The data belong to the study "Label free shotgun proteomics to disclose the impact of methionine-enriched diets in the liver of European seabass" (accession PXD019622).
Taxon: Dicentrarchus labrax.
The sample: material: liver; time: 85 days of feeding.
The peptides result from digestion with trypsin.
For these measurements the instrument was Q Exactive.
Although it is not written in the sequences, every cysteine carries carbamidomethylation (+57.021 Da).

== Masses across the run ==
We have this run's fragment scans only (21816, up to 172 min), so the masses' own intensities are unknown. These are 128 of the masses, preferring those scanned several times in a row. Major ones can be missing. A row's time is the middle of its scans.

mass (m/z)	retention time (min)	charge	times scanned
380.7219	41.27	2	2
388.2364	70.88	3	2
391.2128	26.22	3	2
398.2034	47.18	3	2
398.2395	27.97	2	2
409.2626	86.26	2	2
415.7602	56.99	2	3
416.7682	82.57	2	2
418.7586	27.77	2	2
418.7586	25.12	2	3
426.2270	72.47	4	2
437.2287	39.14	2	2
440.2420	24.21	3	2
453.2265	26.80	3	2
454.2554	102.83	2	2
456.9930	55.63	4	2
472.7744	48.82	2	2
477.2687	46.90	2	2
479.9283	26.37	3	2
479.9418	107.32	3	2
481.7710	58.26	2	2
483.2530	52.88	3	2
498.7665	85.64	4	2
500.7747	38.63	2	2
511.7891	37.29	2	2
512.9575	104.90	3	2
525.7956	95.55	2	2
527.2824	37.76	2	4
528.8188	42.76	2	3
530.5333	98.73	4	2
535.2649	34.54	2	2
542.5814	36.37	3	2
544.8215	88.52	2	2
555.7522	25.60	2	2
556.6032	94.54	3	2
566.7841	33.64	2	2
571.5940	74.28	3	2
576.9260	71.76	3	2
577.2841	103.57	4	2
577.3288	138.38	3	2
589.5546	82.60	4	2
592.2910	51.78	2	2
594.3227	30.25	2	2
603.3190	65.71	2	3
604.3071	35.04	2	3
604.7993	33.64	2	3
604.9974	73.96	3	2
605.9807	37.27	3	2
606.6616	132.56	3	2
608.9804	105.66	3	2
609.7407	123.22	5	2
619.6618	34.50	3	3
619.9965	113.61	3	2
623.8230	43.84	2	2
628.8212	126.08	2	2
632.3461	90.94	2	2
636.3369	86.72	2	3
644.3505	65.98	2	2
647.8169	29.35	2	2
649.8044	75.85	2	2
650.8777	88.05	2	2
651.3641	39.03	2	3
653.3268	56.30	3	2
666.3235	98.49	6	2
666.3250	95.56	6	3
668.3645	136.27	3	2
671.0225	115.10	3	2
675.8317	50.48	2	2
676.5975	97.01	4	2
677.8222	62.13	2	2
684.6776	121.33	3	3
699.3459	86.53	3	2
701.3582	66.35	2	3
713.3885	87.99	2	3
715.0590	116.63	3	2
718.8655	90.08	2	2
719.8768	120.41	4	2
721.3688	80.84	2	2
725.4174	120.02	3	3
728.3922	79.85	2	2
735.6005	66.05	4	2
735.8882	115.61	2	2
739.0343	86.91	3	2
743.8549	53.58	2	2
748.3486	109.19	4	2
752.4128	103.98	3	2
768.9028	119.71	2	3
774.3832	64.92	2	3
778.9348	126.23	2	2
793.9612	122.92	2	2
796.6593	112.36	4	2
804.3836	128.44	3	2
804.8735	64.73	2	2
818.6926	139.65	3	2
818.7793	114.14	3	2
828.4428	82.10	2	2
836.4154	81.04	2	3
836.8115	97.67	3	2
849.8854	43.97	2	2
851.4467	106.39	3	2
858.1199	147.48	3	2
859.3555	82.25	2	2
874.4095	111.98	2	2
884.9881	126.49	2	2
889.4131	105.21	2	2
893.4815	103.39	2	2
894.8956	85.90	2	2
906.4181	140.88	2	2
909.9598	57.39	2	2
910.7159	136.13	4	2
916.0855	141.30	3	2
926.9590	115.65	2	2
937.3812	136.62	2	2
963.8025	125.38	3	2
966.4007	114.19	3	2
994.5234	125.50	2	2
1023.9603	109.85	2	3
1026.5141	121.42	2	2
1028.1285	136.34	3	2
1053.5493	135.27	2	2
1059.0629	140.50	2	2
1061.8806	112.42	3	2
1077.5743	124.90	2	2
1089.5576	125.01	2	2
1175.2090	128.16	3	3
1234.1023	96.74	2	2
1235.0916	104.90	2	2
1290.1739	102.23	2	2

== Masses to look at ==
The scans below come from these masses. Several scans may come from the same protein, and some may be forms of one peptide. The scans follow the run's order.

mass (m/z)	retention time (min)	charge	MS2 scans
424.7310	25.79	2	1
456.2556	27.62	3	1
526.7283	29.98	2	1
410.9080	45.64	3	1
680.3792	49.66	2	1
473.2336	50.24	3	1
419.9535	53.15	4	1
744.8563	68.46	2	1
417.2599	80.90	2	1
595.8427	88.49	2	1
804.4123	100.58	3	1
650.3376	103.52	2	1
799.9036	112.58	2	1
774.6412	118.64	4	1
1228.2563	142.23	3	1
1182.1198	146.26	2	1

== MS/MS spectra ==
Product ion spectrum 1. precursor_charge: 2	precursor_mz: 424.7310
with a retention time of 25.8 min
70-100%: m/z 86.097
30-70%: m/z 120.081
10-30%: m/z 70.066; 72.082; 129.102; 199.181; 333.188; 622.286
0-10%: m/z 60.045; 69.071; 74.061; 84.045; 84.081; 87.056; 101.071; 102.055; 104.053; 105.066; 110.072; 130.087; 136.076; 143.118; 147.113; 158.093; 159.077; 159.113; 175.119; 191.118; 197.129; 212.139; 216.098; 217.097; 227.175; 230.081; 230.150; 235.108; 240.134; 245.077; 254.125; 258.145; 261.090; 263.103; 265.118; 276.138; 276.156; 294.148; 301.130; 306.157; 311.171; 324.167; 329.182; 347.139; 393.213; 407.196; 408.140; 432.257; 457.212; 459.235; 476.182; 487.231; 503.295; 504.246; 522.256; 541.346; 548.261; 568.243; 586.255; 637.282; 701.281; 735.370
Likeliest peptide: ILSQMEK
Estimated confidence: fairly confident
Source protein: Aspartate aminotransferase (A0A8C4DXH3)
Peak assignments:
Imm-S: 60.045
Imm-E-H2O: 84.045
Imm-K-NH3: 84.081
Imm-L/I: 86.097
Imm-Q: 101.071
Imm-E: 102.055
Imm-M: 104.053
y(1)-H2O: 129.102
y(1)-NH3: 130.087
y(1): 147.113
a(2): 199.181
b(2): 227.175
y(2)-H2O: 258.145
y(2): 276.156
int(LSQ-H2O): 311.171
int(LSQ): 329.182
int(SQM): 347.139
y(3): 407.196
int(SQME): 476.182
y(5): 622.286
y(6): 735.370

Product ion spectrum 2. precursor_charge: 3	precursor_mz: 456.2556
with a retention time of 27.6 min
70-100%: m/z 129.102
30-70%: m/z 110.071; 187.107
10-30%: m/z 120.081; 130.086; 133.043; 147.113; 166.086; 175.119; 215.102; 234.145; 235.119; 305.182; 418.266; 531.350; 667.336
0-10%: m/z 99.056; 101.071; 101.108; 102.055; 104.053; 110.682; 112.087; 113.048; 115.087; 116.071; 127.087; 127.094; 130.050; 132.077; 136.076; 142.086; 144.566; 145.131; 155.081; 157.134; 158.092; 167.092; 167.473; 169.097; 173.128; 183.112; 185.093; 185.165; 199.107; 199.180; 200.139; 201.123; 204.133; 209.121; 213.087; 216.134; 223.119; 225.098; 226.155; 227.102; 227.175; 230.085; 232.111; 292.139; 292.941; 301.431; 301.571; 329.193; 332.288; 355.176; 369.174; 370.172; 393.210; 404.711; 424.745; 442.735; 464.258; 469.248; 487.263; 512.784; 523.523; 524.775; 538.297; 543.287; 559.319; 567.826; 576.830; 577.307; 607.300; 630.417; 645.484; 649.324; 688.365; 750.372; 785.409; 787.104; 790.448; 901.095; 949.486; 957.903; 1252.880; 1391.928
Likeliest peptide: DVKPHCVLLASK
Estimated confidence: confident
Source protein: Peripheral plasma membrane protein CASK (caska, A0A8C4NTY5)
Peak assignments:
Imm-K: 101.108
Imm-H: 110.071
y(1)-H2O: 129.102
y(1)-NH3: 130.086
Imm-C(cam): 133.043
y(1): 147.113
a(2): 187.107
y(4)-NH3++: 201.123
b(2): 215.102
y(2)-H2O: 216.134
y(2): 234.145
y(3): 305.182
b(6)++: 369.174
y(4): 418.266
y(8)++: 464.258
y(9)++: 512.784
y(5): 531.350
y(10)-H2O++: 567.826
y(10)++: 576.830
b(5): 577.307
int(PHCVL): 607.300
y(6): 630.417
y(7): 790.448
b(8): 949.486

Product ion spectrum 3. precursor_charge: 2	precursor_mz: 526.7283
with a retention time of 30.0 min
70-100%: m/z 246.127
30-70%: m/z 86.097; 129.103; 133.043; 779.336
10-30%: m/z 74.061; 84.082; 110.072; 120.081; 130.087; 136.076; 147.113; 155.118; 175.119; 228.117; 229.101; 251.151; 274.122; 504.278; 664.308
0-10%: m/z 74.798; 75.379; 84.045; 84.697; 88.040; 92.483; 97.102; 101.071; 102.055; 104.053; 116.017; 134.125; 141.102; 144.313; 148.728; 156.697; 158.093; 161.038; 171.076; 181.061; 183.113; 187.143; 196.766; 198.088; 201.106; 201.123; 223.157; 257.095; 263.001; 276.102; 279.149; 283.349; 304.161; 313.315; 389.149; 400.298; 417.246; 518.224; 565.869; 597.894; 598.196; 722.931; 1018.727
Likeliest peptide: CLDCSIER
Estimated confidence: confident
Source protein: Uncharacterized protein (zgc:154075, A0A8P4G6Q0)
Peak assignments:
Imm-E-H2O: 84.045
Imm-L/I: 86.097
Imm-D: 88.040
Imm-E: 102.055
a(1): 133.043
y(1)-NH3: 158.093
y(1): 175.119
int(SI-H2O): 183.113
int(SI): 201.123
a(2): 246.127
b(2): 274.122
y(2): 304.161
b(3): 389.149
y(3): 417.246
y(4): 504.278
y(5): 664.308
y(6): 779.336

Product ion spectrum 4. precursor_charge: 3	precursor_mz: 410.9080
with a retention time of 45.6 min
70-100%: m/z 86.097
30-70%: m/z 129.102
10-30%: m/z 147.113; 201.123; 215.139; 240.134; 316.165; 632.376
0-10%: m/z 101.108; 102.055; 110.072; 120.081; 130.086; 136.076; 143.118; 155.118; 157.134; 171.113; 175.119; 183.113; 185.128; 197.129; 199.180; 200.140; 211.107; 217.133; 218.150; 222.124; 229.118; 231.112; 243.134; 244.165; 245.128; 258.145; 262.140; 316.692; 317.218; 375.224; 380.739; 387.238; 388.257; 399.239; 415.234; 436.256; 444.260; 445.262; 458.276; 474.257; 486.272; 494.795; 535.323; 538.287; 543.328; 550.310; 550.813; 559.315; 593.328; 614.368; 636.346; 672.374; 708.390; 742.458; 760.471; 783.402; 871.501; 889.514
Likeliest peptide: IEVEKPFAVAK
Estimated confidence: confident
Source protein: Peptidyl-prolyl cis-trans isomerase (ppib, A0A8P4KK39)
Peak assignments:
Imm-L/I: 86.097
Imm-K: 101.108
Imm-E: 102.055
Imm-F: 120.081
y(1)-H2O: 129.102
y(1)-NH3: 130.086
int(AV-CO): 143.118
y(1): 147.113
int(AV): 171.113
y(2)-H2O: 200.140
y(2)-NH3: 201.123
int(EV-H2O): 211.107
a(2): 215.139
int(PF-CO): 217.133
y(2): 218.150
int(EV): 229.118
int(EK-H2O): 240.134
b(2): 243.134
int(PF): 245.128
int(EK): 258.145
int(PFA): 316.165
y(6)++: 316.692
y(3): 317.218
y(7)++: 380.739
y(4): 388.257
int(PFAV): 415.234
y(8)-H2O++: 436.256
int(KPFA): 444.260
y(8)++: 445.262
int(PFAVA): 486.272
y(9)++: 494.795
y(5): 535.323
y(10)-H2O++: 550.310
y(10)-H2O++ M+1: 550.813
y(10)++: 559.315
y(6): 632.376
y(7): 760.471
y(8)-H2O: 871.501
y(8): 889.514

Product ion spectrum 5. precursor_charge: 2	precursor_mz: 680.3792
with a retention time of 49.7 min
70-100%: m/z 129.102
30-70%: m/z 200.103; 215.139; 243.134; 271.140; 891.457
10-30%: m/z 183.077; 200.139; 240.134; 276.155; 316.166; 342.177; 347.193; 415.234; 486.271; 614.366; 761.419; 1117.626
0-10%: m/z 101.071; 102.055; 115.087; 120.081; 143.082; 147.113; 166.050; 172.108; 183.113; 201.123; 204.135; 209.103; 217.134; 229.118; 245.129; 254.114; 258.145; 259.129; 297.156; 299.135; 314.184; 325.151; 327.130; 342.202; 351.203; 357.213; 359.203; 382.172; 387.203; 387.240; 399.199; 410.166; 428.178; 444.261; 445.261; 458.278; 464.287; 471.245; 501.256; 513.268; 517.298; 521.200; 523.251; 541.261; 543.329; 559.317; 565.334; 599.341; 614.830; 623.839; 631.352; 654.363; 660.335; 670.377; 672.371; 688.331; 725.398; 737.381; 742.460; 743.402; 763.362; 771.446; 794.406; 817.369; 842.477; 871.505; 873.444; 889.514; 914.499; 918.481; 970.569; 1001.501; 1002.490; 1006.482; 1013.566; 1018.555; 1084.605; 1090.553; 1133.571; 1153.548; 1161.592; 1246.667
Compared with scan 4, the neutral mass is about 129.04 Da heavier. Shared peaks include that scan's b(2). Shifted by that mass: that scan's y(1) to 276.155 (y(2) here), y(2) to 347.193 (y(3) here), y(4) to 517.298 (y(5) here), y(6) to 761.419 (y(7) here), y(7) to 889.514 (y(8) here).
Likeliest peptide: IEVEKPFAVAKE
Estimated confidence: confident
Source protein: Peptidyl-prolyl cis-trans isomerase (ppib, A0A8P4KK39)
Peak assignments:
Imm-E: 102.055
Imm-F: 120.081
a(2): 215.139
b(2): 243.134
y(2)-H2O: 258.145
y(2)-NH3: 259.129
y(2): 276.155
int(PFA): 316.166
b(3): 342.202
y(3): 347.193
int(VEK): 357.213
int(PFAV): 415.234
int(KPFA): 444.261
y(8)++: 445.261
b(4): 471.245
int(PFAVA): 486.271
y(5): 517.298
y(10)++: 559.317
b(5): 599.341
int(PFAVAK): 614.366
y(11)-H2O++: 614.830
y(11)++: 623.839
y(7)-H2O: 743.402
y(7): 761.419
y(8)-H2O: 871.505
y(8): 889.514
b(8): 914.499
b(9): 1013.566
y(9): 1018.555
b(10): 1084.605
y(10): 1117.626
y(11): 1246.667

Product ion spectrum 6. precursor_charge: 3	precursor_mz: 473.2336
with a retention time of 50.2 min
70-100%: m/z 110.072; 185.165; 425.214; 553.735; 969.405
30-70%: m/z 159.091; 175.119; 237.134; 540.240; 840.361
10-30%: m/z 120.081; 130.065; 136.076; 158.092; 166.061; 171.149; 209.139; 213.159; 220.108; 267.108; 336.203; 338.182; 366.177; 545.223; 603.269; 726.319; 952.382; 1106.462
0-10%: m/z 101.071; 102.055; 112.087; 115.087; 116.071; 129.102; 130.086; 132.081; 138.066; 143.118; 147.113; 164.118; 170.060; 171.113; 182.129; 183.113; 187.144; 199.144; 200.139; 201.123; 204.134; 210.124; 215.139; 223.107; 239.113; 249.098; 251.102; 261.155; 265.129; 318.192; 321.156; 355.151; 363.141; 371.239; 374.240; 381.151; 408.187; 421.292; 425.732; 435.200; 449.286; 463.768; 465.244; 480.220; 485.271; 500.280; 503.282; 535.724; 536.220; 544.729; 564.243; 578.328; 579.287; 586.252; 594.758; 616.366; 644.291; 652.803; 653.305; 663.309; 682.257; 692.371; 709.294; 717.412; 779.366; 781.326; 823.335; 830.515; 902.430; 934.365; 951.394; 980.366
Likeliest peptide: IVVHENWDSYR
Estimated confidence: confident
Source protein: pancreatic elastase II (A0A8C4GJ09)
Peak assignments:
Imm-E: 102.055
Imm-H: 110.072
Imm-R-NH3: 112.087
Imm-Y: 136.076
y(1)-NH3: 158.092
Imm-W: 159.091
int(VV-CO): 171.149
y(1): 175.119
a(2): 185.165
int(VV): 199.144
int(VH-CO): 209.139
b(2): 213.159
int(SY-CO): 223.107
int(VH): 237.134
int(HE-CO): 239.113
int(HE-H2O): 249.098
int(SY): 251.102
int(HE): 267.108
y(2)-NH3: 321.156
int(VVH): 336.203
y(2): 338.182
y(5)-NH3++: 355.151
int(HEN-H2O): 363.141
int(VHE): 366.177
int(HEN): 381.151
y(3)-NH3: 408.187
a(4): 421.292
y(3): 425.214
b(4): 449.286
int(VVHE): 465.244
int(VHEN): 480.220
y(4): 540.240
y(8)-H2O++: 544.729
y(8)-NH3++: 545.223
y(8)++: 553.735
b(5): 578.328
y(9)-NH3++: 594.758
y(9)++: 603.269
y(10)-NH3++: 644.291
y(10)++: 652.803
y(10)++ M+1: 653.305
b(6): 692.371
y(5)-NH3: 709.294
y(5): 726.319
y(6)-NH3: 823.335
y(6): 840.361
y(7)-H2O: 951.394
y(7)-NH3: 952.382
y(7): 969.405
y(8): 1106.462

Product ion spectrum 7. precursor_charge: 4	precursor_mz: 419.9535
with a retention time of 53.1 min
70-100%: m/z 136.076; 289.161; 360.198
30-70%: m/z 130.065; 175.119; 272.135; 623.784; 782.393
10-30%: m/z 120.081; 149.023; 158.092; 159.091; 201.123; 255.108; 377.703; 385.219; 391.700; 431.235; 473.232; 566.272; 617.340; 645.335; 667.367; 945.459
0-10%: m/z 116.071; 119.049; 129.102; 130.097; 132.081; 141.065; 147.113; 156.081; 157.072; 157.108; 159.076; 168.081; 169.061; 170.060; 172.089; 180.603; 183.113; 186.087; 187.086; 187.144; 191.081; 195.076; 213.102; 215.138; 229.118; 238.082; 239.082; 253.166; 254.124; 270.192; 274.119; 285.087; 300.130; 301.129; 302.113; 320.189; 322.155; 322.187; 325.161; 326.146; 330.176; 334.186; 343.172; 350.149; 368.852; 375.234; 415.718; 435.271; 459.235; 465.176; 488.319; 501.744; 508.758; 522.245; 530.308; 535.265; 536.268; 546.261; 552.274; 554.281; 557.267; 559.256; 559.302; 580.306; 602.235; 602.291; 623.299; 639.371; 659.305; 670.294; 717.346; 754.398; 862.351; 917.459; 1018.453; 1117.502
Likeliest peptide: DIRPYHYWDAANR
Estimated confidence: confident
Source protein: Aspartate aminotransferase (A0A8C4DXH3)
Peak assignments:
Imm-Y: 136.076
y(1)-H2O: 157.108
y(1)-NH3: 158.092
Imm-W: 159.091
y(3)-NH3++: 172.089
y(1): 175.119
y(3)++: 180.603
int(AN): 186.087
a(2): 201.123
b(2): 229.118
int(IR): 270.192
y(2)-NH3: 272.135
int(WD-CO): 274.119
y(2): 289.161
int(YH): 301.129
int(WD): 302.113
int(YW-CO): 322.155
y(3)-NH3: 343.172
int(YW): 350.149
y(3): 360.198
b(3): 385.219
b(6)++: 391.700
y(4): 431.235
int(YWD): 465.176
b(7)++: 473.232
int(IRPY): 530.308
y(5): 546.261
int(RPYH): 554.281
b(8)-H2O++: 557.267
b(8)++: 566.272
int(HYWD): 602.235
a(5): 617.340
b(9)++: 623.784
b(5): 645.335
b(10)++: 659.305
a(6): 754.398
b(6): 782.393
int(PYHYWD): 862.351
a(7): 917.459
b(7): 945.459

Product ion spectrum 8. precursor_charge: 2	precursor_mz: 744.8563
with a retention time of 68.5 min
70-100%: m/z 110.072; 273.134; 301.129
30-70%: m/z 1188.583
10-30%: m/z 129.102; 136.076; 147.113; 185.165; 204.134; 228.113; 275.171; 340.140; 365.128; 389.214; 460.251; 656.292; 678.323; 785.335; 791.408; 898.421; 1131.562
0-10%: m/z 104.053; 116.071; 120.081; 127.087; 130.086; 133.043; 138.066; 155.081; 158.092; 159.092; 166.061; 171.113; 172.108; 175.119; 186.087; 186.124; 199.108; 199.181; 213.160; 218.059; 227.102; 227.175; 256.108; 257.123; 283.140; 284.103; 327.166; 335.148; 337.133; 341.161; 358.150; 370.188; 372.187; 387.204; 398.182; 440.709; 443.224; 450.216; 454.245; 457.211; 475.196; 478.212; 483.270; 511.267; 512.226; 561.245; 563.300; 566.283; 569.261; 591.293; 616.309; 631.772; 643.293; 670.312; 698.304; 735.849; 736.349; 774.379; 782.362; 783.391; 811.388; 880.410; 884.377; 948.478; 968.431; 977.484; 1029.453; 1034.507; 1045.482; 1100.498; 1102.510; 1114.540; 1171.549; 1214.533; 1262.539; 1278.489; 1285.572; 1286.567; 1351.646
Likeliest peptide: HYGPGWLSMANAGK
Estimated confidence: confident
Source protein: Peptidyl-prolyl cis-trans isomerase (ppib, A0A8P4KK39)
Peak assignments:
Imm-M: 104.053
Imm-H: 110.072
int(GP-CO): 127.087
y(1)-H2O: 129.102
y(1)-NH3: 130.086
Imm-Y: 136.076
y(1): 147.113
int(GP): 155.081
int(AN-CO): 158.092
Imm-W: 159.092
int(AN): 186.087
y(2)-H2O: 186.124
y(2): 204.134
int(ANA): 257.123
a(2): 273.134
y(3): 275.171
b(2): 301.129
b(3)-H2O: 340.140
int(PGW): 341.161
b(3): 358.150
y(4)-NH3: 372.187
y(8)-H2O++: 387.204
y(4): 389.214
int(GPGW): 398.182
b(8)-H2O++: 440.709
y(5)-NH3: 443.224
int(PGWL): 454.245
y(5): 460.251
b(5): 512.226
y(11)++: 566.283
y(6): 591.293
b(12)++: 643.293
a(6): 670.312
y(7): 678.323
b(6): 698.304
prec-H2O++: 735.849
prec-NH3++: 736.349
y(8)-NH3: 774.379
a(7): 783.391
y(8): 791.408
b(7): 811.388
b(8)-H2O: 880.410
b(8): 898.421
y(9): 977.484
b(9): 1029.453
y(10): 1034.507
b(10): 1100.498
y(11)-NH3: 1114.540
y(11): 1131.562
y(12)-NH3: 1171.549
y(12): 1188.583
b(11): 1214.533
b(12): 1285.572
b(12) M+1: 1286.567
y(13): 1351.646

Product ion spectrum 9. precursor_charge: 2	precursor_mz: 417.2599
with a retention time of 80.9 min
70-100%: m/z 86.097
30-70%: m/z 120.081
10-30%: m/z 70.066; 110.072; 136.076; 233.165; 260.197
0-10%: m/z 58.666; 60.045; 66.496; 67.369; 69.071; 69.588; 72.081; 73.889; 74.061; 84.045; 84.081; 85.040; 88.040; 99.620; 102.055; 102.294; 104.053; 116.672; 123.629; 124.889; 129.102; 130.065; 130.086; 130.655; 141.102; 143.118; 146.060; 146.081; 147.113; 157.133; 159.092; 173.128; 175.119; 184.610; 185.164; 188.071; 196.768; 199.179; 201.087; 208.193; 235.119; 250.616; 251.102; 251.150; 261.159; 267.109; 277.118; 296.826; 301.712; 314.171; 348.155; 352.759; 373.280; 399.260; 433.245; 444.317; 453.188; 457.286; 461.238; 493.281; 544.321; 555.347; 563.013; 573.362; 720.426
Likeliest peptide: LFEAIIK
Estimated confidence: fairly confident
Source protein: a variant or close relative of Peripheral plasma membrane protein CASK (caska, A0A8C4NTY5)
Peak assignments:
Imm-E-H2O: 84.045
Imm-K-NH3: 84.081
Imm-L/I: 86.097
Imm-E: 102.055
Imm-F: 120.081
y(1)-H2O: 129.102
y(1)-NH3: 130.086
y(1): 147.113
int(EA): 201.087
a(2): 233.165
y(2): 260.197
b(2): 261.159
int(FE): 277.118
int(EAI): 314.171
int(FEA): 348.155
y(3): 373.280
a(4): 433.245
y(4): 444.317
b(4): 461.238
y(5)-H2O: 555.347
y(5): 573.362
y(6): 720.426

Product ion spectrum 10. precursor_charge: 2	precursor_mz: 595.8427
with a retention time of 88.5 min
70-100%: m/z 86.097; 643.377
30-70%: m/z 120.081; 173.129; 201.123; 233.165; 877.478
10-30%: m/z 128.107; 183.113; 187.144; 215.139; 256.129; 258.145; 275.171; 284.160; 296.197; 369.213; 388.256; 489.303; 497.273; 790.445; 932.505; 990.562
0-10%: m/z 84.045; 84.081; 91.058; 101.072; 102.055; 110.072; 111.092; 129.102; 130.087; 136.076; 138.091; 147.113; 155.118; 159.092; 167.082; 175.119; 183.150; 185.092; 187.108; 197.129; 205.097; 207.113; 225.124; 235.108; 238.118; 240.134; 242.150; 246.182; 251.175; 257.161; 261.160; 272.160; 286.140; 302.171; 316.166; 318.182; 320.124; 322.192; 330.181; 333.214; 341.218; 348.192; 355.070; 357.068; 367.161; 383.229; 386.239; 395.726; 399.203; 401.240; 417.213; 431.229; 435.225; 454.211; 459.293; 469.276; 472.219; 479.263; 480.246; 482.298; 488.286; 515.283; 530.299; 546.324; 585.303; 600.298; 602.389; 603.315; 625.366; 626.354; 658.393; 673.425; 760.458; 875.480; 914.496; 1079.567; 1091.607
Likeliest peptide: VTLSFPSALQK
Estimated confidence: confident
Source protein: Aminopeptidase (npepps, A0A8C4HLJ7)
Peak assignments:
Imm-Q-NH3: 84.045
Imm-K-NH3: 84.081
Imm-L/I: 86.097
Imm-Q: 101.072
Imm-F: 120.081
y(1)-H2O: 129.102
y(1)-NH3: 130.087
y(1): 147.113
int(PS-H2O): 167.082
a(2): 173.129
b(2)-H2O: 183.113
int(PS): 185.092
int(TL-CO): 187.144
int(TL-H2O): 197.129
b(2): 201.123
int(SF-CO): 207.113
int(TL): 215.139
int(SF): 235.108
int(PSA-H2O): 238.118
int(LQ): 242.150
int(PSA): 256.129
y(2)-H2O: 257.161
y(2)-NH3: 258.145
int(SAL): 272.160
y(2): 275.171
int(TLS-H2O): 284.160
b(3)-H2O: 296.197
int(TLS): 302.171
y(6)++: 322.192
int(LSF-H2O): 330.181
int(LSF): 348.192
int(PSAL): 369.213
b(4)-H2O: 383.229
y(3): 388.256
y(7)++: 395.726
b(4): 401.240
y(4): 459.293
int(PSALQ): 497.273
b(5)-H2O: 530.299
y(5): 546.324
y(6)-H2O: 625.366
y(6)-NH3: 626.354
y(6): 643.377
y(7): 790.445
y(8): 877.478
y(9): 990.562
y(10): 1091.607
Further peaks fit a co-eluting peptide: LFGDSALGVSVK/2 at m/z 596.83, with y(2) 246.182, b(2) 261.160, b(3) 318.182, y(3) 333.214, y(5) 489.303, y(6) 602.389, y(7) 673.425, y(8) 760.458, y(9) 875.480, y(10) 932.505, y(11) 1079.567

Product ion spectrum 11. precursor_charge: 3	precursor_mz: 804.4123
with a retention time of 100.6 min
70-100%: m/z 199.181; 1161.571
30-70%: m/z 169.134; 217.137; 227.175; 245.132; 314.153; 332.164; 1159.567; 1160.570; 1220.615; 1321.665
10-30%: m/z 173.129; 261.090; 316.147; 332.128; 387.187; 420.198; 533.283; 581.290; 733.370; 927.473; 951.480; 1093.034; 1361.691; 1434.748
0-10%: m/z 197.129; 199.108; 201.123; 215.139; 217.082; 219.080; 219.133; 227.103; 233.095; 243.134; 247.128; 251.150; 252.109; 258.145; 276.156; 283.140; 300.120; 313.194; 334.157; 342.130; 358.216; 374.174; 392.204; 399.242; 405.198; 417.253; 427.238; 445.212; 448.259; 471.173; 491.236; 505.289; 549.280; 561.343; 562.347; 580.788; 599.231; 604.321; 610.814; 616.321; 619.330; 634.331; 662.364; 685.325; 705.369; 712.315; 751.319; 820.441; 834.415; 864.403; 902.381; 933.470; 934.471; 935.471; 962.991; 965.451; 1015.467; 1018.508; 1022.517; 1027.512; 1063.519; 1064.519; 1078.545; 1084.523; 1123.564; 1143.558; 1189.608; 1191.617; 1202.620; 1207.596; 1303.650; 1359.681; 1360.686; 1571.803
Likeliest peptide: LLMEAPANHITPTAFANTIEEK
Estimated confidence: confident
Source protein: Cytosol aminopeptidase (lap3, A0A8P4GE50)
Peak assignments:
a(2): 199.181
b(2): 227.175
y(2)-H2O: 258.145
y(2): 276.156
int(PAN): 283.140
int(MEA): 332.128
b(3): 358.216
int(LME): 374.174
y(3)-H2O: 387.187
y(3): 405.198
int(PANH): 420.198
int(LMEA): 445.212
int(PANHI): 533.283
y(11)++: 610.814
y(5): 619.330
int(PANHIT): 634.331
y(6): 733.370
y(17)++: 927.473
y(8)-H2O: 933.470
y(8)-H2O M+1: 934.471
y(8): 951.480
y(18)++: 962.991
y(19)-H2O++: 1018.508
y(9): 1022.517
y(19)++: 1027.512
y(20)-NH3++: 1084.523
y(20)++: 1093.034
y(10): 1123.564
b(11): 1191.617
y(11): 1220.615
y(12)-H2O: 1303.650
y(12): 1321.665
y(13): 1434.748
y(14): 1571.803

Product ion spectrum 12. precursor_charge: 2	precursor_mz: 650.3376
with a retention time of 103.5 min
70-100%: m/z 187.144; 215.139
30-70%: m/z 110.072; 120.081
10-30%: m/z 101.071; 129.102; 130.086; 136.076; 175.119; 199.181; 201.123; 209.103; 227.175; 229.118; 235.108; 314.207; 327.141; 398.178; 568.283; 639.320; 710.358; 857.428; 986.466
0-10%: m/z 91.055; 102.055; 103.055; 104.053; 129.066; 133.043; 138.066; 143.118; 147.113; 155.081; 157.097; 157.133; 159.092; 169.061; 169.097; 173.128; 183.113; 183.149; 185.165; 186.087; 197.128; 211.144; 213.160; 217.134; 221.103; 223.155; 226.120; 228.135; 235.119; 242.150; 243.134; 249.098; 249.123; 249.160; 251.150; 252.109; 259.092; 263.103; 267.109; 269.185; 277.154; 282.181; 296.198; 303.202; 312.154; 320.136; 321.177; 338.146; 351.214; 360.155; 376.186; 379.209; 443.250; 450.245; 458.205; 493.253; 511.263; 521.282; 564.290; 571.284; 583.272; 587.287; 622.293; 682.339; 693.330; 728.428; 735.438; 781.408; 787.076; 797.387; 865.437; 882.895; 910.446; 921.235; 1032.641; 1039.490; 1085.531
Likeliest peptide: TLVEFAAGLAHNG
Estimated confidence: confident
Source protein: Cytosol aminopeptidase (lap3, A0A8P4GE50)
Peak assignments:
int(AG-CO): 101.071
Imm-E: 102.055
Imm-H: 110.072
Imm-F: 120.081
int(AG): 129.066
int(LV-CO): 185.165
a(2): 187.144
b(2)-H2O: 197.128
int(VE-CO): 201.123
int(AH): 209.103
int(LV): 213.160
b(2): 215.139
int(VE): 229.118
int(AGL): 242.150
int(HN): 252.109
b(3)-H2O: 296.198
b(3): 314.207
y(3): 327.141
int(VEF): 376.186
int(GLAH): 379.209
y(4): 398.178
b(4): 443.250
y(5): 511.263
y(6): 568.283
y(7)-NH3: 622.293
y(7): 639.320
y(8)-NH3: 693.330
y(8): 710.358
y(9): 857.428
y(10): 986.466
y(11): 1085.531

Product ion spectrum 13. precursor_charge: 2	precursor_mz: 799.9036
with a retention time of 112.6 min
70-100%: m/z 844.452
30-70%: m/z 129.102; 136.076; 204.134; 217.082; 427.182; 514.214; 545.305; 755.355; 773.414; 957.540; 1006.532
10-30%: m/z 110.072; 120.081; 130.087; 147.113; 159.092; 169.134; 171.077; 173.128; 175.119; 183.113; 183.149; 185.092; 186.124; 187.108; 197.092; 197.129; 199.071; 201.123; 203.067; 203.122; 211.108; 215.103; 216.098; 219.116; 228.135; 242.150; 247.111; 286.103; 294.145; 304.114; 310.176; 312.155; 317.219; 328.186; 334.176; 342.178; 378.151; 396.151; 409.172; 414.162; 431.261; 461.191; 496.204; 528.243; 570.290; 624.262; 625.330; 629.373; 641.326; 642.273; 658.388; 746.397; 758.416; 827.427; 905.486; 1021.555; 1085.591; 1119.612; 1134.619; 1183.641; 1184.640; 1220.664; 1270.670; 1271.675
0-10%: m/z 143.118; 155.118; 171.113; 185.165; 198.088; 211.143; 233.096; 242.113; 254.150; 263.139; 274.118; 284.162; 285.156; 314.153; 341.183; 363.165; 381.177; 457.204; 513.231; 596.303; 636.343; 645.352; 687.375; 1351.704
Likeliest peptide: (pyro)-QVTDSQLADLNNIGK
Estimated confidence: confident
Source protein: Cytosol aminopeptidase (lap3, A0A8P4GE50)
Peak assignments:
y(1)-H2O: 129.102
y(1)-NH3: 130.087
y(1): 147.113
a(2): 183.113
y(2)-H2O: 186.124
y(2)-NH3: 187.108
y(2): 204.134
b(2): 211.108
a(3): 284.162
int(NIG): 285.156
int(TDS-H2O): 286.103
b(3)-H2O: 294.145
int(TDS): 304.114
b(3): 312.155
y(3): 317.219
int(LNN): 342.178
b(4)-H2O: 409.172
b(4): 427.182
y(4): 431.261
int(DLNN): 457.204
b(5)-H2O: 496.204
b(5): 514.214
y(5): 545.305
b(6)-H2O: 624.262
b(6): 642.273
y(6): 658.388
b(7): 755.355
y(7): 773.414
y(8)-NH3: 827.427
y(8): 844.452
y(9): 957.540
y(10): 1085.591

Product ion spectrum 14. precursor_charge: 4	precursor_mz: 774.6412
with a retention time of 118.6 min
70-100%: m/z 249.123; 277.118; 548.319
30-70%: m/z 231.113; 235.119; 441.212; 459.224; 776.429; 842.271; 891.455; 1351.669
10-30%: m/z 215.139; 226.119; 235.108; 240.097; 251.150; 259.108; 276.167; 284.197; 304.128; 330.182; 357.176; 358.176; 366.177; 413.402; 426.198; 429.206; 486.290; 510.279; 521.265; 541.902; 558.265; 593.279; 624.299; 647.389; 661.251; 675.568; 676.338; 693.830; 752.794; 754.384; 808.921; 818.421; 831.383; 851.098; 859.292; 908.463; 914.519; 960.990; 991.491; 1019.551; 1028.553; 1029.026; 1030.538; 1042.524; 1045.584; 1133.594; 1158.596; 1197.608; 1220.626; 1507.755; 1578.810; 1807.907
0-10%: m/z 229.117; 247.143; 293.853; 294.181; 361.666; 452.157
Likeliest peptide: EFVTAPHWAHLDIAGVMSNKDEVPYLR
Estimated confidence: fairly confident
Source protein: Cytosol aminopeptidase (lap3, A0A8P4GE50)
Peak assignments:
int(LD): 229.117
int(PH): 235.119
int(FV): 247.143
a(2): 249.123
int(HL): 251.150
b(2)-H2O: 259.108
b(2): 277.118
int(DIAG): 357.176
b(3)-H2O: 358.176
int(HLD): 366.177
b(4)-H2O: 459.224
y(8)++: 510.279
y(4): 548.319
y(5): 647.389
y(11)++: 676.338
b(12)-H2O++: 693.830
y(13)++: 754.384
y(6): 776.429
y(7): 891.455
y(8): 1019.551
y(18)++: 1029.026
y(9): 1133.594
y(10): 1220.626
y(11): 1351.669
y(13): 1507.755

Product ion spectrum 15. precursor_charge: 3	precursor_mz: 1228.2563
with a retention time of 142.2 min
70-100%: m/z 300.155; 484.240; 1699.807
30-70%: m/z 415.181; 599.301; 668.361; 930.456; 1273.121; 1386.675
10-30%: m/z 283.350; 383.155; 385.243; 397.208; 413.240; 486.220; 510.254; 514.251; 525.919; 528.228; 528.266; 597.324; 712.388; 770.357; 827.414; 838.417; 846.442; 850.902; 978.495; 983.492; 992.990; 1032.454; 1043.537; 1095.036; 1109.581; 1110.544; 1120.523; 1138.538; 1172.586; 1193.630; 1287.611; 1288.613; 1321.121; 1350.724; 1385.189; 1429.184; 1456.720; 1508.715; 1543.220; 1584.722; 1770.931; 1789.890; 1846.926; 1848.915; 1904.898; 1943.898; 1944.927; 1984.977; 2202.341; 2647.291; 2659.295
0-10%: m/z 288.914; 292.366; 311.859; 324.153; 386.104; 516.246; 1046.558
Likeliest peptide: ALDLDALDSSHPIEVNVGHPSEVDEIFDAISYSK
Estimated confidence: fairly confident
Source protein: Aminopeptidase (npepps, A0A8C4HLJ7)
Peak assignments:
b(3): 300.155
a(4): 385.243
y(3): 397.208
b(4): 413.240
int(DLDA): 415.181
y(4): 484.240
b(5)-H2O: 510.254
int(PSEVD): 528.228
b(5): 528.266
y(5): 597.324
b(6): 599.301
y(6): 668.361
b(7): 712.388
b(8): 827.414
y(8): 930.456
b(19)-H2O++: 983.492
y(9): 1043.537
a(11): 1110.544
b(11)-H2O: 1120.523
b(11): 1138.538
y(10): 1172.586
y(23)++: 1273.121
y(11): 1287.611
y(11) M+1: 1288.613
y(12): 1386.675
y(15): 1699.807
b(17): 1789.890
b(18): 1846.926

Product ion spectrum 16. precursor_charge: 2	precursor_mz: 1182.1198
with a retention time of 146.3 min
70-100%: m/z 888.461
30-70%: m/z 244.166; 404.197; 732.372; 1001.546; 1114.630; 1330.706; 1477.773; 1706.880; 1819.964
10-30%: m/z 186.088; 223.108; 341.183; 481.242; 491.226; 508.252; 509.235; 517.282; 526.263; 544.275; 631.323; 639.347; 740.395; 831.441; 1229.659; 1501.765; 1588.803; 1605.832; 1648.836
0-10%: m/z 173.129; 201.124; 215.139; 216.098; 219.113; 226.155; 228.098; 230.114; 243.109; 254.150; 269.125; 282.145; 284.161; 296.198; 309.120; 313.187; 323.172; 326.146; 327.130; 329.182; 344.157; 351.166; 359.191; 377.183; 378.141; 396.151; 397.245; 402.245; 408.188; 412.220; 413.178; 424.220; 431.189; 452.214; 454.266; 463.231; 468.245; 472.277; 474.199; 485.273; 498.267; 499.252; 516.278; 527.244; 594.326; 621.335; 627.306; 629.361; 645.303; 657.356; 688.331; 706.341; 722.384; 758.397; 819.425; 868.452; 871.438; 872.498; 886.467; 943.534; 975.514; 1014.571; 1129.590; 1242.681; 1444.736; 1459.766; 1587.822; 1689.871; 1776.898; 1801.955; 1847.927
Likeliest peptide: GQGTSILTQFTDIIGVTNLCPK
Estimated confidence: confident
Source protein: Tetraspanin (LOC127351907, A0A8P4KKJ0)
Peak assignments:
int(SI-CO): 173.129
b(2): 186.088
int(SI): 201.124
int(LT): 215.139
int(TN): 216.098
y(2)-H2O: 226.155
int(TQ): 230.114
b(3): 243.109
y(2): 244.166
b(4)-H2O: 326.146
b(4)-NH3: 327.130
int(TNL): 329.182
b(4): 344.157
int(GTSI): 359.191
int(TQF): 377.183
y(3): 404.197
b(5)-H2O: 413.178
b(5): 431.189
a(6): 516.278
y(4): 517.282
b(6)-H2O: 526.263
b(6)-NH3: 527.244
b(6): 544.275
a(7): 629.361
y(5): 631.323
b(7)-H2O: 639.347
b(7): 657.356
y(6): 732.372
b(8)-H2O: 740.395
y(7): 831.441
b(9)-H2O: 868.452
y(8)-NH3: 871.438
b(9): 886.467
y(8): 888.461
y(9): 1001.546
y(10): 1114.630
y(11): 1229.659
y(12): 1330.706
y(13)-H2O: 1459.766
y(13): 1477.773
y(14)-H2O: 1587.822
y(14)-NH3: 1588.803
y(14): 1605.832
y(15): 1706.880
y(16)-H2O: 1801.955
y(16): 1819.964
Further peaks fit a co-eluting peptide: EVAAFAQFGSDLDAATQQLLNR/2 at m/z 1183.09, with y(3) 402.245, y(7) 872.498, y(8) 943.534, y(9) 1014.571, y(10) 1129.590, y(11) 1242.681, y(13) 1444.736, y(14) 1501.765, y(15) 1648.836, y(16) 1776.898, y(17) 1847.927

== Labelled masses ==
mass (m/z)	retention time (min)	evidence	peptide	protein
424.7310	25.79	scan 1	ILSQMEK	Aspartate aminotransferase (A0A8C4DXH3)
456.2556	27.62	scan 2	DVKPHCVLLASK	caska
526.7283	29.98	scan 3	CLDCSIER	Uncharacterized protein (A0A8P4G6Q0)
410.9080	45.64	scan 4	IEVEKPFAVAK	ppib
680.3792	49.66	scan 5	IEVEKPFAVAKE	ppib
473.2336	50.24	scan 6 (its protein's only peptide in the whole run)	IVVHENWDSYR	pancreatic elastase II (A0A8C4GJ09) (rests on one peptide)
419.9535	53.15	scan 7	DIRPYHYWDAANR	Aspartate aminotransferase (A0A8C4DXH3)
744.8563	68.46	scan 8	HYGPGWLSMANAGK	ppib
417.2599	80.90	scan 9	LFEAIIK	a variant or close relative of caska
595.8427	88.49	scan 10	VTLSFPSALQK	npepps
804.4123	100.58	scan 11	LLMEAPANHITPTAFANTIEEK	lap3
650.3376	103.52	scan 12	TLVEFAAGLAHNG	lap3
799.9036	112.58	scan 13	(pyro)-QVTDSQLADLNNIGK	lap3
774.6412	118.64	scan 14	EFVTAPHWAHLDIAGVMSNKDEVPYLR	lap3
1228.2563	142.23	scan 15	ALDLDALDSSHPIEVNVGHPSEVDEIFDAISYSK	npepps
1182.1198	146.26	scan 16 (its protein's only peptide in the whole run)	GQGTSILTQFTDIIGVTNLCPK	Tetraspanin (A0A8P4KKJ0) (rests on one peptide)

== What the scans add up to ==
- Scans 1 and 7: 2 peptides of Aspartate aminotransferase (A0A8C4DXH3). These scans cover residues 158-170 and 269-275 of its 398 residues.
- Scans 2 and 9: 2 peptides of Peripheral plasma membrane protein CASK (caska, A0A8C4NTY5) or of its close relatives.
- Scans 4, 5 and 8: 3 peptides of Peptidyl-prolyl cis-trans isomerase (ppib, A0A8P4KK39). These scans cover residues 132-145 and 205-216 of its 216 residues.
- Scans 10 and 15: 2 peptides of Aminopeptidase (npepps, A0A8C4HLJ7). These scans cover residues 131-141 and 409-442 of its 919 residues.
- Scans 11, 12, 13 and 14: 4 peptides of Cytosol aminopeptidase (lap3, A0A8P4GE50). These scans cover residues 200-221, 440-454, 470-496 and 506-518 of its 518 residues.